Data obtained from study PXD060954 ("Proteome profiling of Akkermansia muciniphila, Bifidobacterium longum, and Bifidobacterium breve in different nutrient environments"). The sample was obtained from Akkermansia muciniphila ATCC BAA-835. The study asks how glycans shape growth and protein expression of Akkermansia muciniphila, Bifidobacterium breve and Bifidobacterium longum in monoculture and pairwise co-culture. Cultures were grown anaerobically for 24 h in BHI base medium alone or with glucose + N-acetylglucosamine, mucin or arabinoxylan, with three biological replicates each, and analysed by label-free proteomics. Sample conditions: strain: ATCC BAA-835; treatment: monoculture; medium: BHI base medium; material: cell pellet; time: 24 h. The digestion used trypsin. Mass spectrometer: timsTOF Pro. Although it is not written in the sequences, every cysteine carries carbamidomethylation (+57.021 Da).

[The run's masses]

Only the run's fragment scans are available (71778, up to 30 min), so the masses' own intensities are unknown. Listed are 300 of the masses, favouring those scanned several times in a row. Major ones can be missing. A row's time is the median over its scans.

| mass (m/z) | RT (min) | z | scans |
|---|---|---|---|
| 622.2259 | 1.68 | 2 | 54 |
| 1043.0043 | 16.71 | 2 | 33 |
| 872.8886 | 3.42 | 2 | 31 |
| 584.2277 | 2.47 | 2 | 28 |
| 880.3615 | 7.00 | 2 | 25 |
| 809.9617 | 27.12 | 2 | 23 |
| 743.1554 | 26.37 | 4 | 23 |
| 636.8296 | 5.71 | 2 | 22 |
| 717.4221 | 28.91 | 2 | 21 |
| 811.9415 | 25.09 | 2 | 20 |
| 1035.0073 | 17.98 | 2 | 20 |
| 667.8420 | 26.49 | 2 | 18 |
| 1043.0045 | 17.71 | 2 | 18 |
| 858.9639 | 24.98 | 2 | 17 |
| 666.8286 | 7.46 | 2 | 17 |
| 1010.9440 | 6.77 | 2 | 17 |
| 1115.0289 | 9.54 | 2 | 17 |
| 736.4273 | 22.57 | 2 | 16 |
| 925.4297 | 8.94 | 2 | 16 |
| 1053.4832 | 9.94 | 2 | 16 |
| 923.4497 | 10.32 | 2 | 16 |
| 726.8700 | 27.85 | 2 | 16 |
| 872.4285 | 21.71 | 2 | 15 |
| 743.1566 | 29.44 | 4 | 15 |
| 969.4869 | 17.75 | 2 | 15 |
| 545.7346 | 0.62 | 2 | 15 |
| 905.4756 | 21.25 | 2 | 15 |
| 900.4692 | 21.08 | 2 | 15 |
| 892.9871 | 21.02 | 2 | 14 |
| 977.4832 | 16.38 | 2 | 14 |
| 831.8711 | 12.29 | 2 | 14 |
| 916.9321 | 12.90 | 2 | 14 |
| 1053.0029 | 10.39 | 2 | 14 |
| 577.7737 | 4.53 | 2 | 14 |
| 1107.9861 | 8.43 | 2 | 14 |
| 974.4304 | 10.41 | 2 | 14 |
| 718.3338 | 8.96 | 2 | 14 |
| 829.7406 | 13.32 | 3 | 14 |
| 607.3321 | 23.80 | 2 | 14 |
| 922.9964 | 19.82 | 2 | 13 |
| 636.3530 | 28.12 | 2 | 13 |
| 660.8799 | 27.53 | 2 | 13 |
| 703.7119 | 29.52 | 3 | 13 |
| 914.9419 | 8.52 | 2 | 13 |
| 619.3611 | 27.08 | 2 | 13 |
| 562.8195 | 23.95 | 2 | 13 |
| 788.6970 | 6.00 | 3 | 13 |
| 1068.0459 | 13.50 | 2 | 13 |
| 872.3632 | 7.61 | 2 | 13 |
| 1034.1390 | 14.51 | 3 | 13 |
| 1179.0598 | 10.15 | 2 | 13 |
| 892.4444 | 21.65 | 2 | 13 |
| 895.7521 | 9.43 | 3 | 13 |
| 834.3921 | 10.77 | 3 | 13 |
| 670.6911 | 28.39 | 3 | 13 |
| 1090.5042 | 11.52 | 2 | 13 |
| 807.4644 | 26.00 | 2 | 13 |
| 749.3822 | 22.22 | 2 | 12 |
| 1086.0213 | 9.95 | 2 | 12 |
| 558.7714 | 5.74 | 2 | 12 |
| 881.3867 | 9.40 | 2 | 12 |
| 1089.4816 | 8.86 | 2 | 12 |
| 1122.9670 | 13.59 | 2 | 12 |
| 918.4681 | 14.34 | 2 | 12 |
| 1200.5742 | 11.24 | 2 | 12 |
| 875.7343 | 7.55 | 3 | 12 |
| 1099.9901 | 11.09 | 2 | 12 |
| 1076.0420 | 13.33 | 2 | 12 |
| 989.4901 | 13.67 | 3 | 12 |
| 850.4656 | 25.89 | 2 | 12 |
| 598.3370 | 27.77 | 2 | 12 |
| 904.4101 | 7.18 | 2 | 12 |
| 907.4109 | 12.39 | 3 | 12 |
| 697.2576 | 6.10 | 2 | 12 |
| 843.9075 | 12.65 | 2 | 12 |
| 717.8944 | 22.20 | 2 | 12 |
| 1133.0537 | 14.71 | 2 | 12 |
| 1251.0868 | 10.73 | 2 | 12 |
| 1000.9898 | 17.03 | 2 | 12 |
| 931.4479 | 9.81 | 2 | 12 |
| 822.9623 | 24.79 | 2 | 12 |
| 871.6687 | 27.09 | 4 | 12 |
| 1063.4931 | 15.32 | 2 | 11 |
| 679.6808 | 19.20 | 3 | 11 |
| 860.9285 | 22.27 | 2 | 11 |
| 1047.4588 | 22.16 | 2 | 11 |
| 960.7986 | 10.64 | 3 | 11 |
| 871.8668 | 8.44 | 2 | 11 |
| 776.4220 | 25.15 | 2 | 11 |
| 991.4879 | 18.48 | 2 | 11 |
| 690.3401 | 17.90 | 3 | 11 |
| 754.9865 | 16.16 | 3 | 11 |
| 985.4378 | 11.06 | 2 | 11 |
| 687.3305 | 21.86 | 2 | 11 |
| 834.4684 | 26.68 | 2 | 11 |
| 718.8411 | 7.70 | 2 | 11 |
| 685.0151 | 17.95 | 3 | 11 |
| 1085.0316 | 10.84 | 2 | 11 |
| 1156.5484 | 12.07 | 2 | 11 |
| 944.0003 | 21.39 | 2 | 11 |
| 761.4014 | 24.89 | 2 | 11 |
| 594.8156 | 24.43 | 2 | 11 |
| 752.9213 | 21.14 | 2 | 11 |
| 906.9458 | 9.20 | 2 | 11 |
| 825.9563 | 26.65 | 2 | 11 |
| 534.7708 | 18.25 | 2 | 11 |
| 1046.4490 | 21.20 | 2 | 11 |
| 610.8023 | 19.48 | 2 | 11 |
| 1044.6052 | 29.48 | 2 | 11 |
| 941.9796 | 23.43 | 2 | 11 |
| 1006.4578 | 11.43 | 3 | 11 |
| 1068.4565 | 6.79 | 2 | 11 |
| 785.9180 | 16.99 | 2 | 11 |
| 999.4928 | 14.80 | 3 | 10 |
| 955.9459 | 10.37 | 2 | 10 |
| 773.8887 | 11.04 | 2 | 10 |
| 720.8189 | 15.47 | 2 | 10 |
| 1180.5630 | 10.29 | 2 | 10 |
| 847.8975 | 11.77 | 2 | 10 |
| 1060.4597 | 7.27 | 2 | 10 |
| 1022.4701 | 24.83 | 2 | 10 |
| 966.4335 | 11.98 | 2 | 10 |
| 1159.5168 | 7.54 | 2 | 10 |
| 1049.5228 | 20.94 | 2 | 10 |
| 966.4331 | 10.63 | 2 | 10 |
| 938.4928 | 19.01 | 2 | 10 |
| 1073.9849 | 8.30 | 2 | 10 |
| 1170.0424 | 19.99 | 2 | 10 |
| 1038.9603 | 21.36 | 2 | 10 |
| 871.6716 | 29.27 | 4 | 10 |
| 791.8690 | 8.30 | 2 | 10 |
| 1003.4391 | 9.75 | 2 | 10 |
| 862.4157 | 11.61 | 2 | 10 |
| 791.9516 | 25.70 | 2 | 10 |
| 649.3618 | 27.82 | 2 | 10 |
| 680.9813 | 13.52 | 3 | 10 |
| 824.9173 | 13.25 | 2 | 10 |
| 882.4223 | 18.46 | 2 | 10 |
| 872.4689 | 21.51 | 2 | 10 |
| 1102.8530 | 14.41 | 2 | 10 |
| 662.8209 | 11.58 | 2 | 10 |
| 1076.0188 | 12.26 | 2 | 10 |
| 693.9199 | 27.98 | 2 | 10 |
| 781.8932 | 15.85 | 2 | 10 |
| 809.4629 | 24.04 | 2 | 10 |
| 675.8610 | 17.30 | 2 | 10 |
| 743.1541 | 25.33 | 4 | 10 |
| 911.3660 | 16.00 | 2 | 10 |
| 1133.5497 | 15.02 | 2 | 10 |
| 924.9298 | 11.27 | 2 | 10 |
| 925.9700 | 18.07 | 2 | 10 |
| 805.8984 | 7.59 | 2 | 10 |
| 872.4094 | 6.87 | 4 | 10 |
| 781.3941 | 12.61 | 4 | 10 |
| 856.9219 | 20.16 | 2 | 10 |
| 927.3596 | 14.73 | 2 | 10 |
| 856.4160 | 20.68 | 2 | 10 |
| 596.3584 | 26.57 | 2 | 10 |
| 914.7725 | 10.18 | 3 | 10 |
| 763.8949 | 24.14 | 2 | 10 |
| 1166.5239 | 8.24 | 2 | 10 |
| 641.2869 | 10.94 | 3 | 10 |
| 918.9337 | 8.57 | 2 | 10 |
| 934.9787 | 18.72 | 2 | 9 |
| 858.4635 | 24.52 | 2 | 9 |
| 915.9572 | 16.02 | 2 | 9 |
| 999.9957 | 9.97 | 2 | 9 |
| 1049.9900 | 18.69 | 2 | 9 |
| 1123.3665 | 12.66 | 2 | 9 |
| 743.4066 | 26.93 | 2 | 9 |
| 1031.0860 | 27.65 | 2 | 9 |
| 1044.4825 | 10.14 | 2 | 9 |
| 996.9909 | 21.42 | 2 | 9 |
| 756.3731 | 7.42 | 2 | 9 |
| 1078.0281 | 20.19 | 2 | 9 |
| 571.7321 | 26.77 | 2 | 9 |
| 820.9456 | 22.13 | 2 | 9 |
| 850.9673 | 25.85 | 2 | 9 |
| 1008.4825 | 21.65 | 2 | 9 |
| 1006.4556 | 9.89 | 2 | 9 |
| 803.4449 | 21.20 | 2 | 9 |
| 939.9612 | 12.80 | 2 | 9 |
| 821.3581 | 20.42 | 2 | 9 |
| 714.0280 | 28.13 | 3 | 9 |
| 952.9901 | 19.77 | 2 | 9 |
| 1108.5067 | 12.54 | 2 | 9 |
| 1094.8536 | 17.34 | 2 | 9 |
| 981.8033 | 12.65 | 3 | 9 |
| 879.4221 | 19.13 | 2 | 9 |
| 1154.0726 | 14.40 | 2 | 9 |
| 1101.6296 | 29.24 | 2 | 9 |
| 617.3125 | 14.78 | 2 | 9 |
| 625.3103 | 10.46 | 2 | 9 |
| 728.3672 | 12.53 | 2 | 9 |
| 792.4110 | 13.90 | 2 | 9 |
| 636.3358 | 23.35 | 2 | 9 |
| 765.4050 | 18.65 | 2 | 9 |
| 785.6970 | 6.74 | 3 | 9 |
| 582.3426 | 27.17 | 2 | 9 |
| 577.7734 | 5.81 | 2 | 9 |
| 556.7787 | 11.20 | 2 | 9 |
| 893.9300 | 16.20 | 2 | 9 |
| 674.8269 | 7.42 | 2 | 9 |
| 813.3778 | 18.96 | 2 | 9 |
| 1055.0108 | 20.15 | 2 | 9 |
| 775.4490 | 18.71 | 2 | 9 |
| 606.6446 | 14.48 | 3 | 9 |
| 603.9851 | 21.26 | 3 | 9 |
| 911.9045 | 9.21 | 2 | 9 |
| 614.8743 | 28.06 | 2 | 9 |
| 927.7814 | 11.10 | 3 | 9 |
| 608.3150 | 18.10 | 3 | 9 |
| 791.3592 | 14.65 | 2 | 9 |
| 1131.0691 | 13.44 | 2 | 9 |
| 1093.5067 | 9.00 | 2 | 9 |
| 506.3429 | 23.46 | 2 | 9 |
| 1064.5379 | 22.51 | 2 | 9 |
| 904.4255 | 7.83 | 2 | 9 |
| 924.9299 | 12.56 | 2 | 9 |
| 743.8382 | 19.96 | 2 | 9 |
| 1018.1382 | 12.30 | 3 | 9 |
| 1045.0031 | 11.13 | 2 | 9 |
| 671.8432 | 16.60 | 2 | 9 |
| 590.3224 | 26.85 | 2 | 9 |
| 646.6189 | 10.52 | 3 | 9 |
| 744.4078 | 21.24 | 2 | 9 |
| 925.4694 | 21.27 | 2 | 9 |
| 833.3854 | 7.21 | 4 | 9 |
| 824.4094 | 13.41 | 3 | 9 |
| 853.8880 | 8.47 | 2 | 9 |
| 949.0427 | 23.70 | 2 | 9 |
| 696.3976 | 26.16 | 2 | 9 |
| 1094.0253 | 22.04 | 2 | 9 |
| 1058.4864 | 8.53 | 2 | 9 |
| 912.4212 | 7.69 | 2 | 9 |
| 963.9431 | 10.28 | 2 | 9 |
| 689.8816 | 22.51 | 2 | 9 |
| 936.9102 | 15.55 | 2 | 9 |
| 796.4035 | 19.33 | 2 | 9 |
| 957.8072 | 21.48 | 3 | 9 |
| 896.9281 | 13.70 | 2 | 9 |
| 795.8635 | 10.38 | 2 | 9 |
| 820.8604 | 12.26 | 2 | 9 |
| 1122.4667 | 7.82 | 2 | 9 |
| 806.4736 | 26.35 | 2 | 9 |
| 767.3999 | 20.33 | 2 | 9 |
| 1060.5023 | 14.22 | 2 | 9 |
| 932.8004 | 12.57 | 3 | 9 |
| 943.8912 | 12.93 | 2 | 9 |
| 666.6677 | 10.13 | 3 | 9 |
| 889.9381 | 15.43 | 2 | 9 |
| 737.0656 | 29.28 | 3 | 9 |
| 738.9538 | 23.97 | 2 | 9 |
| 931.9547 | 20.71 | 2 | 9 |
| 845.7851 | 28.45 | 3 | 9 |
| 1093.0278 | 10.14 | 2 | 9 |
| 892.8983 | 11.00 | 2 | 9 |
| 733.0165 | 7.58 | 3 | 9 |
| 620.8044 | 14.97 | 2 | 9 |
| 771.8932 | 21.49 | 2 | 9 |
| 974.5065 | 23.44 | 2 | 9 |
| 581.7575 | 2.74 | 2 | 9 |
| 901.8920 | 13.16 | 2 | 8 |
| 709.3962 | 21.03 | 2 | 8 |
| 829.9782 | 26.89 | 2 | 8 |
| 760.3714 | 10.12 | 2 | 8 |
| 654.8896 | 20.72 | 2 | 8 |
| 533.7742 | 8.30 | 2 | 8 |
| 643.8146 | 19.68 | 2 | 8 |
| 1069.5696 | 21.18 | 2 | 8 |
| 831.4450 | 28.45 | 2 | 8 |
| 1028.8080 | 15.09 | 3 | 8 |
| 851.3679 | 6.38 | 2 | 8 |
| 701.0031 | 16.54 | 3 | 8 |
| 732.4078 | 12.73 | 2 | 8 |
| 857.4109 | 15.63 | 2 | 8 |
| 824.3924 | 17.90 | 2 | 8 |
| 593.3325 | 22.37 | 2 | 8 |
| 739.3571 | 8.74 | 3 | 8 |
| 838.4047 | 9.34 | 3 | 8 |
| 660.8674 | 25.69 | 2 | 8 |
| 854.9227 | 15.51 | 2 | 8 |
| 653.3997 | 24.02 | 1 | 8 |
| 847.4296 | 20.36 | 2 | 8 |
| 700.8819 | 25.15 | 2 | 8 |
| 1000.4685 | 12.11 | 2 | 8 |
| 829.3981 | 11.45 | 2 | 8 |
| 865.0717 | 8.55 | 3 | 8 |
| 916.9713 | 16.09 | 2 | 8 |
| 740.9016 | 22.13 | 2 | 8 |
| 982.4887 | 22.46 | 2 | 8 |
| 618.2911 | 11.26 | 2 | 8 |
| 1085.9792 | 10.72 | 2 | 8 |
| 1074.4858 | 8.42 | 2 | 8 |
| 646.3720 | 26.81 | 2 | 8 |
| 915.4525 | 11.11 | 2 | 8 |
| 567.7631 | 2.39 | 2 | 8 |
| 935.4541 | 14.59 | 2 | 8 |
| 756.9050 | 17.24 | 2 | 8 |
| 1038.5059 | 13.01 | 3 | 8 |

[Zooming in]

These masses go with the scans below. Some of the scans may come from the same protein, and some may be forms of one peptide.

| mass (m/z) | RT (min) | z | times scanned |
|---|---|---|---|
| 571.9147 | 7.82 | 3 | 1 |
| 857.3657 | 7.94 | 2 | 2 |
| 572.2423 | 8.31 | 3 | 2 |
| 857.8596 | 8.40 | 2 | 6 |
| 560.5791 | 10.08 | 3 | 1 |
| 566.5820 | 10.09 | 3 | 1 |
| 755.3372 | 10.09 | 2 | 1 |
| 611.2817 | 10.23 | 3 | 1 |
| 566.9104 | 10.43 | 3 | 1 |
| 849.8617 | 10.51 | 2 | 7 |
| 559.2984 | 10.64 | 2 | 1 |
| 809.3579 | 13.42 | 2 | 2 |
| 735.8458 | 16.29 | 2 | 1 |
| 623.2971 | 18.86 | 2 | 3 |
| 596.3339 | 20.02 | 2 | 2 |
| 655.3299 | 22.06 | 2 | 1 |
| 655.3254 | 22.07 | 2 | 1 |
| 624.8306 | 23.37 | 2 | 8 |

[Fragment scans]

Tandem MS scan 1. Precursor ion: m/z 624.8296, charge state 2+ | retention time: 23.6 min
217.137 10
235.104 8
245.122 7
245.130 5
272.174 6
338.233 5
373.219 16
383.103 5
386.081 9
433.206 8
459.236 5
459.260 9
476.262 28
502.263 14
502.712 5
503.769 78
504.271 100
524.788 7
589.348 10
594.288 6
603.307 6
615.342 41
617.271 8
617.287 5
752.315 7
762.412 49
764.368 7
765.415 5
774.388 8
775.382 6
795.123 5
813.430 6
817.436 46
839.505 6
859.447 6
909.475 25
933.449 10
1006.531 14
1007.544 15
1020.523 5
Sequences that fit: {"ELPFFLETPR": "probable"}
From: Probable endonuclease 4 (nfo, B2UQE3)
Explained peaks: 272.174 y2, 373.219 y3, 502.263 y4, 615.342 y5, 762.412 y6, 909.475 y7, 1006.531 y8, 503.769 y8++

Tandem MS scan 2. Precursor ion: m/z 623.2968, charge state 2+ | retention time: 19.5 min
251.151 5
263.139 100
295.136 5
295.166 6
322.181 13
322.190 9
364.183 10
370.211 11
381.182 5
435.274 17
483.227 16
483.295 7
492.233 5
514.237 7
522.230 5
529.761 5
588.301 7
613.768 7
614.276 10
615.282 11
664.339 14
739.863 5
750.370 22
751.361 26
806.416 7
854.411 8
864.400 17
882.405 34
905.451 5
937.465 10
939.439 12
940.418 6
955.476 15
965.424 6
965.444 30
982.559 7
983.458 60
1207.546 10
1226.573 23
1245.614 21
Sequences that fit: {"AIHLNDSMTPF": "confident"}
From: Probable endonuclease 4 (nfo, B2UQE3)
Explained peaks: 263.139 y2, 364.183 y3, 322.190 b3, 435.274 b4, 664.339 b6, 751.361 b7, 882.405 b8, 983.458 b9, 492.233 b9++, 522.230 y9-H2O++, 864.400 b8-H2O, 965.444 b9-H2O, 483.227 b9-H2O++, 854.411 a8, 251.151 internal IH

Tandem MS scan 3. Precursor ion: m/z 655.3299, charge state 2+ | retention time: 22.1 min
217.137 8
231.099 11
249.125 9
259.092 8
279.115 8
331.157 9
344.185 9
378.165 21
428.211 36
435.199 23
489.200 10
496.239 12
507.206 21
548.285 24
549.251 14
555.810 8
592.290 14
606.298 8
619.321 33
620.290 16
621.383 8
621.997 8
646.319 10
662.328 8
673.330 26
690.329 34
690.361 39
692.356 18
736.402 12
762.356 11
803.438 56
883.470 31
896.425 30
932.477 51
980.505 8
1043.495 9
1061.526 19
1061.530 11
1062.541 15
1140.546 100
Sequences that fit: {"TFEELAAIMER": "probable"}
From: Probable endonuclease 4 (nfo, B2UQE3)
Explained peaks: 435.199 y3, 548.285 y4, 619.321 y5, 690.361 y6, 803.438 y7, 932.477 y8, 1061.530 y9, 249.125 b2, 378.165 b3, 507.206 b4, 620.290 b5, 762.356 b7, 489.200 b4-H2O, 673.330 b6-H2O, 646.319 prec-H2O++, 259.092 internal EE
Looks chimeric with: VAPFFSLCDVR/2 at m/z 655.83, with 662.328 y5, 896.425 y7, 1043.495 y8, 1140.546 y9

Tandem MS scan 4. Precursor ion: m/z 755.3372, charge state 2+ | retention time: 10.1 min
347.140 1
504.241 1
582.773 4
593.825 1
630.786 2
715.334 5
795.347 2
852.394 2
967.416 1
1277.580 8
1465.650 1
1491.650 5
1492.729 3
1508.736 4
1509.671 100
Sequences that fit: {"TMNPVDHPNGGGEGK": "probable"}
From: Large ribosomal subunit protein uL2 (rplB, B2UMT7)
Explained peaks: 504.241 y6, 715.334 y8, 852.394 y9, 967.416 y10, 1277.580 y13, 347.140 b3, 795.347 b7, 630.786 y13-NH3++, 1509.671 prec

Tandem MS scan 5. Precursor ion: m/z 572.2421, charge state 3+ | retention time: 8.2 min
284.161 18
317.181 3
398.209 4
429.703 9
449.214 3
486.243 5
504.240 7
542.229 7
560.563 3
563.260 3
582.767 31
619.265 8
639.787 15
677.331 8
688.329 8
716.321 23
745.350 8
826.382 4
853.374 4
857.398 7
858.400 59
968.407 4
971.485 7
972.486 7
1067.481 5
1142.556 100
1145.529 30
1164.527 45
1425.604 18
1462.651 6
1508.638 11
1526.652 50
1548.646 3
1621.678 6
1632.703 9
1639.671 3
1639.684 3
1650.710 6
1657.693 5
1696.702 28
Sequences that fit: {"GMTM[+15.9949]NPVDHPN[+0.9840]GGGEGK": "likely", "GM[+15.9949]TMNPVDHPN[+0.9840]GGGEGK": "unlikely"}
The doubt is over which residue is modified.
From: Large ribosomal subunit protein uL2 (rplB, B2UMT7)
Explained peaks, assuming the first: 504.240 y6, 619.265 y7, 716.321 y8, 853.374 y9, 968.407 y10, 1067.481 y11, 1164.527 y12, 582.767 y12++, 639.787 y13++, 1425.604 y14, 1526.652 y15, 1657.693 y16, 1462.651 y15-CH4SO, 1508.638 y15-H2O, 1639.684 y16-H2O, 449.214 internal PVDH

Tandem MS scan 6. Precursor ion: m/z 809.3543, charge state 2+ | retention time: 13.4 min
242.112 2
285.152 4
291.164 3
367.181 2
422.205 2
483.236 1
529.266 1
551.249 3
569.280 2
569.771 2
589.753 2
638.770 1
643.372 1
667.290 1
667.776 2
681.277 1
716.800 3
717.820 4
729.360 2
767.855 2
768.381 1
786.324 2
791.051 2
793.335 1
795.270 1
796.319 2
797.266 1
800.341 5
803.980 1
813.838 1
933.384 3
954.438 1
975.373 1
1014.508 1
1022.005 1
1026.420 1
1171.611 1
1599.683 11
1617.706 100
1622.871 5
Sequences that fit: {"GQVGNTQHMNEMSGK": "probable"}
From: Large ribosomal subunit protein uL2 (rplB, B2UMT7)
Explained peaks: 291.164 y3, 422.205 y4, 551.249 y5, 796.319 y7, 933.384 y8, 638.770 y11++, 667.290 y12++, 716.800 y13++, 285.152 b3, 589.753 b11-H2O++, 800.341 prec-H2O++, 1617.706 prec

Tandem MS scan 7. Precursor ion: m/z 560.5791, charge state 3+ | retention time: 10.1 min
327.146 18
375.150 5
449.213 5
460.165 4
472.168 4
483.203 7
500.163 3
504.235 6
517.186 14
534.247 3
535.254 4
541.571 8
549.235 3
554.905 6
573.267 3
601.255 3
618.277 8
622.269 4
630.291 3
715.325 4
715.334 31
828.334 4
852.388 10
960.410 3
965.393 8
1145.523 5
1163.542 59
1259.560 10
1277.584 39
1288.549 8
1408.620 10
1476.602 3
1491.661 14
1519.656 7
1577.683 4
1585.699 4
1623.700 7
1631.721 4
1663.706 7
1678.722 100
Relative to scan 4, the neutral mass is about 170.06 Da heavier. Recurring here: scan 4's y6, y8, y9 and y13. Shifted by that mass: that scan's b3 to 517.186 (b5 here), b7 to 965.393 (b9 here).
Sequences that fit: {"GMT[-18.0106]MNPVDHPNGGGEGK": "possible", "GMTMNPVD[-18.0106]HPNGGGEGK": "unlikely"}
The doubt is over which residue is modified.
From: Large ribosomal subunit protein uL2 (rplB, B2UMT7), if the peptide is right
Explained peaks, assuming the first: 504.235 y6, 618.277 y7, 715.334 y8, 852.388 y9, 1163.542 y12, 1277.584 y13, 1408.620 y14, 1491.661 y15, 541.571 y16+++, 517.186 b5, 828.334 b8, 965.393 b9, 483.203 b9++, 1476.602 b15, 601.255 y7-NH3, 1145.523 y12-H2O, 573.267 y12-H2O++, 1259.560 y13-H2O, 630.291 y13-H2O++, 500.163 b5-NH3, 554.905 prec-NH3+++, 449.213 internal PVDH, 460.165 internal MT[-18.0106]MN

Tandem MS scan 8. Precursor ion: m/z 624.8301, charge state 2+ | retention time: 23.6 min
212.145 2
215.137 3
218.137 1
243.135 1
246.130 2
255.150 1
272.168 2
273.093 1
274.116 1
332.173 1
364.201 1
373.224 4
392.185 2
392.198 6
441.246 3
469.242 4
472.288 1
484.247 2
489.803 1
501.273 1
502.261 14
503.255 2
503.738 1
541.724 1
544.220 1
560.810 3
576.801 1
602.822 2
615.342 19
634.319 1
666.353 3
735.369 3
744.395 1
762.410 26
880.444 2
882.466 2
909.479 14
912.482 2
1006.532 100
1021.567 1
Same precursor as scan 1 and at about the same time. The peaks in common include that scan's y2, y3, y4, y5, y6, y7 and y8.
Sequences that fit: {"ELPFFLETPR": "confident"}
From: Probable endonuclease 4 (nfo, B2UQE3)
Explained peaks: 272.168 y2, 373.224 y3, 502.261 y4, 615.342 y5, 762.410 y6, 909.479 y7, 1006.532 y8, 243.135 b2, 634.319 b5, 484.247 y4-H2O, 744.395 y6-H2O, 469.242 b4-H2O, 215.137 a2, 392.198 internal PFF, 735.369 internal PFFLET

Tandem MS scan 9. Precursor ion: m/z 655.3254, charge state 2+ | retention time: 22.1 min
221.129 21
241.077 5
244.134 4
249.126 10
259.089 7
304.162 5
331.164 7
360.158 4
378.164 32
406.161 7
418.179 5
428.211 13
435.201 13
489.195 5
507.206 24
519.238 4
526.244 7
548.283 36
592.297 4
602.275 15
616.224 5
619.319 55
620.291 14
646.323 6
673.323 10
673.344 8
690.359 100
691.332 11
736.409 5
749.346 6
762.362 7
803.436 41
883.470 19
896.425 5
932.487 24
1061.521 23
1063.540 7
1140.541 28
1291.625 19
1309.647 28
The same precursor as scan 3 and at about the same time. Shared peaks include scan 3's b7, y3, y4, y5, y6, y7, y8 and y9.
Sequences that fit: {"TFEELAAIMER": "confident"}
From: Probable endonuclease 4 (nfo, B2UQE3)
Explained peaks: 304.162 y2, 435.201 y3, 548.283 y4, 619.319 y5, 690.359 y6, 803.436 y7, 932.487 y8, 1061.521 y9, 249.126 b2, 378.164 b3, 507.206 b4, 620.291 b5, 691.332 b6, 762.362 b7, 418.179 y3-NH3, 360.158 b3-H2O, 489.195 b4-H2O, 602.275 b5-H2O, 673.323 b6-H2O, 221.129 a2, 592.297 a5, 646.323 prec-H2O++, 1309.647 prec, 259.089 internal EE, 406.161 internal FEE

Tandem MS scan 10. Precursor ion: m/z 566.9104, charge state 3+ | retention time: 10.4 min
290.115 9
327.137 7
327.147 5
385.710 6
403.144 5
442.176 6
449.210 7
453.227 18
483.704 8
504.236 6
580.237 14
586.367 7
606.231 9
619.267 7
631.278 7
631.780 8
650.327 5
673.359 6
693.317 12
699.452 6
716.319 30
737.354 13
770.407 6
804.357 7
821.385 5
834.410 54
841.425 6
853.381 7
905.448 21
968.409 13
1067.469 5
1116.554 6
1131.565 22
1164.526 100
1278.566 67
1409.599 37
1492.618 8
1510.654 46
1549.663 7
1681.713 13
Sequences that fit: {"GMTMNPVDHPN[+0.9840]GGGEGK": "confident"}
From: Large ribosomal subunit protein uL2 (rplB, B2UMT7)
Explained peaks: 504.236 y6, 619.267 y7, 716.319 y8, 853.381 y9, 968.409 y10, 1067.469 y11, 1164.526 y12, 1278.566 y13, 1409.599 y14, 1510.654 y15, 290.115 b3, 631.278 y13-NH3++, 403.144 b4-H2O, 449.210 internal PVDH, 631.780 y13-NH3++ 13C

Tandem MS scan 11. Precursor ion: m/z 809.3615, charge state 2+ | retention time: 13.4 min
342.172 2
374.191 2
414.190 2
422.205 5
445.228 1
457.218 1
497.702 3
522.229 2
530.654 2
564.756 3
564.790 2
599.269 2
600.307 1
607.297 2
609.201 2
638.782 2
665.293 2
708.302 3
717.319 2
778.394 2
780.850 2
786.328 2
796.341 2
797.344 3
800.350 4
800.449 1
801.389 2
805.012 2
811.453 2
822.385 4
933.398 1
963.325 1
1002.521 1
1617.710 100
The same precursor as scan 6 and at about the same time. Recurring here: that scan's y4, y8 and y11++.
Sequences that fit: {"GQVGNTQHMNEMSGK": "probable"}
From: Large ribosomal subunit protein uL2 (rplB, B2UMT7)
Explained peaks: 422.205 y4, 665.293 y6, 796.341 y7, 933.398 y8, 638.782 y11++, 780.850 y14++, 342.172 b4, 822.385 b8, 522.229 y9-H2O++, 708.302 y13-NH3++, 800.350 prec-H2O++, 1617.710 prec

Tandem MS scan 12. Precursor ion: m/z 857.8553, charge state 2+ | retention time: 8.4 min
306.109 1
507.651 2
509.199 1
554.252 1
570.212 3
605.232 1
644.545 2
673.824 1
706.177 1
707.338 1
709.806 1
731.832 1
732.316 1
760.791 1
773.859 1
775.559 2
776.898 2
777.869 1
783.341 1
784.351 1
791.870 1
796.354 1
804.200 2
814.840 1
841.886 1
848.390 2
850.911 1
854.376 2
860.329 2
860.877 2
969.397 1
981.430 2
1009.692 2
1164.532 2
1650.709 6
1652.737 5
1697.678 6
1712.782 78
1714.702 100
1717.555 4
Sequences that fit: no confident match

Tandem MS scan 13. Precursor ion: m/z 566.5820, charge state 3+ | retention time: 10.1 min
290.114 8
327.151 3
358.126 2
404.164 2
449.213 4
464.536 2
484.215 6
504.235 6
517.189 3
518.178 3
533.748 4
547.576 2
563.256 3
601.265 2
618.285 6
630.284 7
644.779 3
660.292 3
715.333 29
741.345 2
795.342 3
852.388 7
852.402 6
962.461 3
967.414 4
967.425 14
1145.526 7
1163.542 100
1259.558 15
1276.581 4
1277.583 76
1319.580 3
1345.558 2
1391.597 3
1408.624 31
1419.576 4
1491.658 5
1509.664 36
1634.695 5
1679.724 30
Against scan 10, the neutral mass is about 0.99 Da lighter. Recurring here: that scan's b3 and y6. Shifted by that mass: that scan's y7 to 618.285, y8 to 715.333, y9 to 852.402, y10 to 967.425, y12 to 1163.542.
Sequences that fit: {"GMTMNPVDHPNGGGEGK": "confident"}
From: Large ribosomal subunit protein uL2 (rplB, B2UMT7)
Explained peaks: 504.235 y6, 618.285 y7, 715.333 y8, 852.402 y9, 967.425 y10, 484.215 y10++, 533.748 y11++, 1163.542 y12, 1277.583 y13, 1408.624 y14, 1509.664 y15, 547.576 y16+++, 290.114 b3, 601.265 y7-NH3, 1145.526 y12-H2O, 1259.558 y13-H2O, 630.284 y13-H2O++, 1391.597 y14-NH3, 1491.658 y15-H2O, 517.189 b5-H2O, 518.178 b5-NH3, 449.213 internal PVDH

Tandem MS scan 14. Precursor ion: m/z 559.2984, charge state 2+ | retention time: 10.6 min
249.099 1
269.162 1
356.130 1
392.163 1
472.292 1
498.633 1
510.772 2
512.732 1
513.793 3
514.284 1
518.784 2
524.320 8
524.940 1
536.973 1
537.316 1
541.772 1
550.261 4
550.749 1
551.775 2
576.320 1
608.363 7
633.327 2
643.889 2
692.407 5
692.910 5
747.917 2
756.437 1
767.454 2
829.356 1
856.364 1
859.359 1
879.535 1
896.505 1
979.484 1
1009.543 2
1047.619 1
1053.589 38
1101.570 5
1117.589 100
Sequences that fit: {"WM[+15.9949]GVRPTVR": "possible"}
From: Large ribosomal subunit protein uL2 (rplB, B2UMT7), if the peptide is right
Explained peaks: 472.292 y4, 767.454 y7-NH3, 1117.589 prec

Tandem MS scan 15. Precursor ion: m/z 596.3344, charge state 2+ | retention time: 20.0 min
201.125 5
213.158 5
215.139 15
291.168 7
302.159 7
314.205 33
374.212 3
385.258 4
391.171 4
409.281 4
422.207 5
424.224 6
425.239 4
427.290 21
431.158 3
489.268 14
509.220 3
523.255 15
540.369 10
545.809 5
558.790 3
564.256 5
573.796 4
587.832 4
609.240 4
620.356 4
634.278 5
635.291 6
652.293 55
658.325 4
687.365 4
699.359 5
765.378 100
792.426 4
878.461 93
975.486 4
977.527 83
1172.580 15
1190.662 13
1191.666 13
Sequences that fit: {"TIVLLETMSGK": "confident"}
From: Probable endonuclease 4 (nfo, B2UQE3)
Explained peaks: 291.168 y3, 422.207 y4, 523.255 y5, 652.293 y6, 765.378 y7, 878.461 y8, 977.527 y9, 489.268 y9++, 545.809 y10++, 215.139 b2, 314.205 b3, 427.290 b4, 540.369 b5, 634.278 y6-H2O, 409.281 b4-H2O, 1191.666 prec, 213.158 internal IV

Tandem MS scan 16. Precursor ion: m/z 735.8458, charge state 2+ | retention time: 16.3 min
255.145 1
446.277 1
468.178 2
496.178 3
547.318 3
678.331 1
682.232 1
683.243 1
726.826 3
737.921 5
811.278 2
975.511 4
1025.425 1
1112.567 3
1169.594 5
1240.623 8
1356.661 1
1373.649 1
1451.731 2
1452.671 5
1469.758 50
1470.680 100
Sequences that fit: {"DDAGHGEEITWLK": "confident"}
From: Probable endonuclease 4 (nfo, B2UQE3)
Explained peaks: 446.277 y3, 547.318 y4, 975.511 y8, 1112.567 y9, 1169.594 y10, 1240.623 y11, 678.331 y12++, 496.178 b5, 682.232 b7, 811.278 b8, 1025.425 b10, 1470.680 prec

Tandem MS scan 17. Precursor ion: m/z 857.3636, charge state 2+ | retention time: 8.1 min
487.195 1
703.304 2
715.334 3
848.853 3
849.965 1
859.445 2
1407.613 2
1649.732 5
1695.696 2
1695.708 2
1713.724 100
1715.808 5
Sequences that fit: {"GMTM[+15.9949]NPVDHPNGGGEGK": "possible", "GM[+15.9949]TMNPVDHPNGGGEGK": "unlikely"}
The doubt is over which residue is modified.
From: Large ribosomal subunit protein uL2 (rplB, B2UMT7), if the peptide is right
Explained peaks, assuming the first: 715.334 y8, 1407.613 y14-NH3, 487.195 b5-CH4SO, 848.853 prec-NH3++, 1713.724 prec

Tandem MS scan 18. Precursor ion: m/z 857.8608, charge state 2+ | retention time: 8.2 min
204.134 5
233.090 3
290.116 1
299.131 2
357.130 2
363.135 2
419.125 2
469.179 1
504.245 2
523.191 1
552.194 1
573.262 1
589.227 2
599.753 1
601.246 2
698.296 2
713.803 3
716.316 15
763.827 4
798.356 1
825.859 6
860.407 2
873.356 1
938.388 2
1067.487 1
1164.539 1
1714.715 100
Compared with scan 10, the neutral mass is about 16.00 Da heavier. Shared peaks include scan 10's b3, y6, y8, y11 and y12.
Sequences that fit: {"GMTM[+15.9949]NPVDHPN[+0.9840]GGGEGK": "probable"}
From: Large ribosomal subunit protein uL2 (rplB, B2UMT7)
Explained peaks: 204.134 y2, 504.245 y6, 716.316 y8, 1067.487 y11, 1164.539 y12, 763.827 y15++, 290.116 b3, 601.246 y7-H2O, 825.859 prec-CH4SO++, 1714.715 prec

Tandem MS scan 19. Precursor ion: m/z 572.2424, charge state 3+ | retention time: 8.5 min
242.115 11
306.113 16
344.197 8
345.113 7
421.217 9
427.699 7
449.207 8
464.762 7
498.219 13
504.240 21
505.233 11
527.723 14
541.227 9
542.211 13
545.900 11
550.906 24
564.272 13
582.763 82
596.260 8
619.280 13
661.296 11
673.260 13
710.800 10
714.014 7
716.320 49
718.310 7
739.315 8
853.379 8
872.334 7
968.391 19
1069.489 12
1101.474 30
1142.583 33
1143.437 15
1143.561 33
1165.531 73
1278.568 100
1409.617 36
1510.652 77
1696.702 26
Against scan 10, the neutral mass is about 16.00 Da heavier. Shared peaks include scan 10's y6, y7, y8, y9, y10, y13, y14 and y15. Shifted by that mass: scan 10's b3 to 306.113.
Sequences that fit: {"GM[+15.9949]TMNPVDHPN[+0.9840]GGGEGK": "probable", "GMTM[+15.9949]NPVDHPN[+0.9840]GGGEGK": "unlikely"}
The doubt is over which residue is modified.
From: Large ribosomal subunit protein uL2 (rplB, B2UMT7)
Explained peaks, assuming the first: 504.240 y6, 619.280 y7, 716.320 y8, 853.379 y9, 968.391 y10, 582.763 y12++, 1278.568 y13, 1409.617 y14, 1510.652 y15, 306.113 b3, 242.115 b3-CH4SO, 661.296 internal PVDHPN[+0.9840]

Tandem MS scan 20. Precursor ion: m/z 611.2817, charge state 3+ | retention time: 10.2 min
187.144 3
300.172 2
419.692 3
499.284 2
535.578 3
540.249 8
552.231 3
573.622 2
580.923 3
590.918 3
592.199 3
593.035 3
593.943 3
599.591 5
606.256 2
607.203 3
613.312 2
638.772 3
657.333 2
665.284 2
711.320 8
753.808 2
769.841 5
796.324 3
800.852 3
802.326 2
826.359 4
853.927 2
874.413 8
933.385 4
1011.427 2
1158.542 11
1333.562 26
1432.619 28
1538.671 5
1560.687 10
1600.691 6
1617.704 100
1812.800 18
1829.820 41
Against scan 11, this peptide measures about 214.11 Da heavier. Shared peaks include that scan's y6, y7, y8 and y11++.
Sequences that fit: {"TIGQVGNTQHMNEMSGK": "confident"}
From: Large ribosomal subunit protein uL2 (rplB, B2UMT7)
Explained peaks: 665.284 y6, 796.324 y7, 933.385 y8, 638.772 y11++, 1333.562 y12, 1432.619 y13, 1560.687 y14, 1617.704 y15, 499.284 b5, 1600.691 y15-NH3, 800.852 y15-NH3++, 187.144 a2

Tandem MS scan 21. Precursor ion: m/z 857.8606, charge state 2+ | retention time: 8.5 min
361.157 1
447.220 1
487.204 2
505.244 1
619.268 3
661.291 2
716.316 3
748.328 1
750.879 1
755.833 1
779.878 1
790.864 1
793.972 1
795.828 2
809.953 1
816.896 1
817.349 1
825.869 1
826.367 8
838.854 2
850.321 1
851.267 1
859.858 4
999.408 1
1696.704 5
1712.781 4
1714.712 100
Sequences that fit: {"GM[+15.9949]TMNPVDHPN[+0.9840]GGGEGK": "possible", "GMTM[+15.9949]NPVDHPN[+0.9840]GGGEGK": "unlikely"}
The doubt is over which residue is modified.
From: Large ribosomal subunit protein uL2 (rplB, B2UMT7), if the peptide is right
Explained peaks, assuming the first: 447.220 y5, 619.268 y7, 716.316 y8, 755.833 y15++, 999.408 b9, 1714.712 prec

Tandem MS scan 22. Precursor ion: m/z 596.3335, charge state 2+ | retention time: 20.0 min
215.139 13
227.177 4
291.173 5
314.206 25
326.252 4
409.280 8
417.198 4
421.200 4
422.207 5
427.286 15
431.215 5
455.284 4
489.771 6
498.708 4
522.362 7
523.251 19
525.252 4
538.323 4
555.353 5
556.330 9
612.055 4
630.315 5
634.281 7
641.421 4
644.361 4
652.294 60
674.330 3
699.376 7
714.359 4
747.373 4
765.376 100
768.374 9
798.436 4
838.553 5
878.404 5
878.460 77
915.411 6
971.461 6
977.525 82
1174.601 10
Same precursor as scan 15 and at about the same time. Recurring here: that scan's b3, b4, y4, y5, y6, y7, y8 and y9.
Sequences that fit: {"TIVLLETMSGK": "confident"}
From: Probable endonuclease 4 (nfo, B2UQE3)
Explained peaks: 422.207 y4, 523.251 y5, 652.294 y6, 765.376 y7, 878.460 y8, 977.525 y9, 215.139 b2, 314.206 b3, 427.286 b4, 634.281 y6-H2O, 747.373 y7-H2O, 409.280 b4-H2O, 522.362 b5-H2O, 455.284 internal VLLE

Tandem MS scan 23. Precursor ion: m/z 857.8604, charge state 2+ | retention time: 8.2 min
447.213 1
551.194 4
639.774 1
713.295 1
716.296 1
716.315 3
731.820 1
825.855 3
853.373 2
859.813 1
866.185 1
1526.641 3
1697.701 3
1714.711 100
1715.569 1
Against scan 10, the neutral mass is about 16.00 Da heavier. Recurring here: that scan's y8 and y9. Moved by the same mass: that scan's y15 to 1526.641.
Sequences that fit: {"GMTM[+15.9949]NPVDHPN[+0.9840]GGGEGK": "probable"}
From: Large ribosomal subunit protein uL2 (rplB, B2UMT7)
Explained peaks: 447.213 y5, 716.315 y8, 853.373 y9, 639.774 y13++, 713.295 y14++, 1526.641 y15, 551.194 b5, 825.855 prec-CH4SO++, 1714.711 prec

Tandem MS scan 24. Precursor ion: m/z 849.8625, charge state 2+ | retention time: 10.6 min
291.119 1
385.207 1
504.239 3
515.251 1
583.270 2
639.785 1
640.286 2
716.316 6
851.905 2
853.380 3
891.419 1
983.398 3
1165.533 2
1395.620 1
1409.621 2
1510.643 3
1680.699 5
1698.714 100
The same neutral mass as scan 10, in a different charge state and at about the same time. Shared peaks include that scan's y6, y8, y9, y14 and y15.
Sequences that fit: {"GMTMNPVDHPN[+0.9840]GGGEGK": "probable"}
From: Large ribosomal subunit protein uL2 (rplB, B2UMT7)
Explained peaks: 504.239 y6, 716.316 y8, 853.380 y9, 639.785 y13++, 1409.621 y14, 1510.643 y15, 983.398 b9, 1698.714 prec, 640.286 y13++ 13C

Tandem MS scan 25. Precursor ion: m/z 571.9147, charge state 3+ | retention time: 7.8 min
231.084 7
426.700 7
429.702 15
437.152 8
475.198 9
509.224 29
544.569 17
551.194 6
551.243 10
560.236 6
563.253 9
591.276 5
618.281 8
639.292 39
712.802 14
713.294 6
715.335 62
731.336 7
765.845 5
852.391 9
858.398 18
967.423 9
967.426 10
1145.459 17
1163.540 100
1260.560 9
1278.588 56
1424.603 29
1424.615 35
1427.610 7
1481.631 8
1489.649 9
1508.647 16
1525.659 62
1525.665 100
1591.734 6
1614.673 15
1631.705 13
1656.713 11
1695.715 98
Relative to scan 19, the neutral mass is about 0.98 Da lighter. Shifted by that mass: scan 19's y8 to 715.335, y9 to 852.391, y10 to 967.423.
Sequences that fit: {"GMTM[+15.9949]NPVDHPNGGGEGK": "probable", "GM[+15.9949]TMNPVDHPNGGGEGK": "unlikely"}
The doubt is over which residue is modified.
From: Large ribosomal subunit protein uL2 (rplB, B2UMT7)
Explained peaks, assuming the first: 618.281 y7, 715.335 y8, 852.391 y9, 426.700 y9++, 967.423 y10, 1163.540 y12, 639.292 y13++, 1424.615 y14, 1525.665 y15, 509.224 y15+++, 1656.713 y16, 437.152 b4, 551.194 b5, 1260.560 y13-NH3, 1508.647 y15-NH3

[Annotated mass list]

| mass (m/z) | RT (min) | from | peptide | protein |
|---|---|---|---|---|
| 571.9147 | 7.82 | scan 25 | GMTM[+15.9949]NPVDHPNGGGEGK (site uncertain) | rplB |
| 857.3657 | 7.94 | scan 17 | GMTM[+15.9949]NPVDHPNGGGEGK (only a guess) | rplB, if the peptide is right |
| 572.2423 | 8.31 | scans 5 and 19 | GM[+15.9949]TMNPVDHPN[+0.9840]GGGEGK (site uncertain) | rplB |
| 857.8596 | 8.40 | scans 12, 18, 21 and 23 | GMTM[+15.9949]NPVDHPN[+0.9840]GGGEGK | rplB |
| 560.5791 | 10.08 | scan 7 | GMT[-18.0106]MNPVDHPNGGGEGK (uncertain) | rplB, if the peptide is right |
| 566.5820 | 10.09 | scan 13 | GMTMNPVDHPNGGGEGK | rplB |
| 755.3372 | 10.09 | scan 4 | TMNPVDHPNGGGEGK | rplB |
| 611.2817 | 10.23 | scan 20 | TIGQVGNTQHMNEMSGK | rplB |
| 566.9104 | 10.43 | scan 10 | GMTMNPVDHPN[+0.9840]GGGEGK | rplB |
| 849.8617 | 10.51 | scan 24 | GMTMNPVDHPN[+0.9840]GGGEGK | rplB |
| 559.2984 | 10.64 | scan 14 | WM[+15.9949]GVRPTVR (uncertain) | rplB, if the peptide is right |
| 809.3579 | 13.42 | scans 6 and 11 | GQVGNTQHMNEMSGK | rplB |
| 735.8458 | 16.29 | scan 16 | DDAGHGEEITWLK | nfo |
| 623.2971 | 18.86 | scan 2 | AIHLNDSMTPF | nfo |
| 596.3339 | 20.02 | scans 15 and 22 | TIVLLETMSGK | nfo |
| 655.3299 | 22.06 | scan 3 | TFEELAAIMER | nfo |
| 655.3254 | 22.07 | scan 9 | TFEELAAIMER | nfo |
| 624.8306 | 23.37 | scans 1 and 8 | ELPFFLETPR | nfo |

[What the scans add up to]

- Scans 1, 2, 3, 8, 9, 15, 16 and 22: 5 peptides of Probable endonuclease 4 (nfo, B2UQE3). These scans cover residues 137-147, 154-164, 209-219 and 250-272 of its 277 residues.
- Scans 4, 5, 6, 10, 11, 13, 18, 19, 20, 23, 24 and 25: 4 peptides of Large ribosomal subunit protein uL2 (rplB, B2UMT7). These scans cover residues 191-207 and 222-238 of its 278 residues. Scans 7, 14, 17 and 21 may belong here too.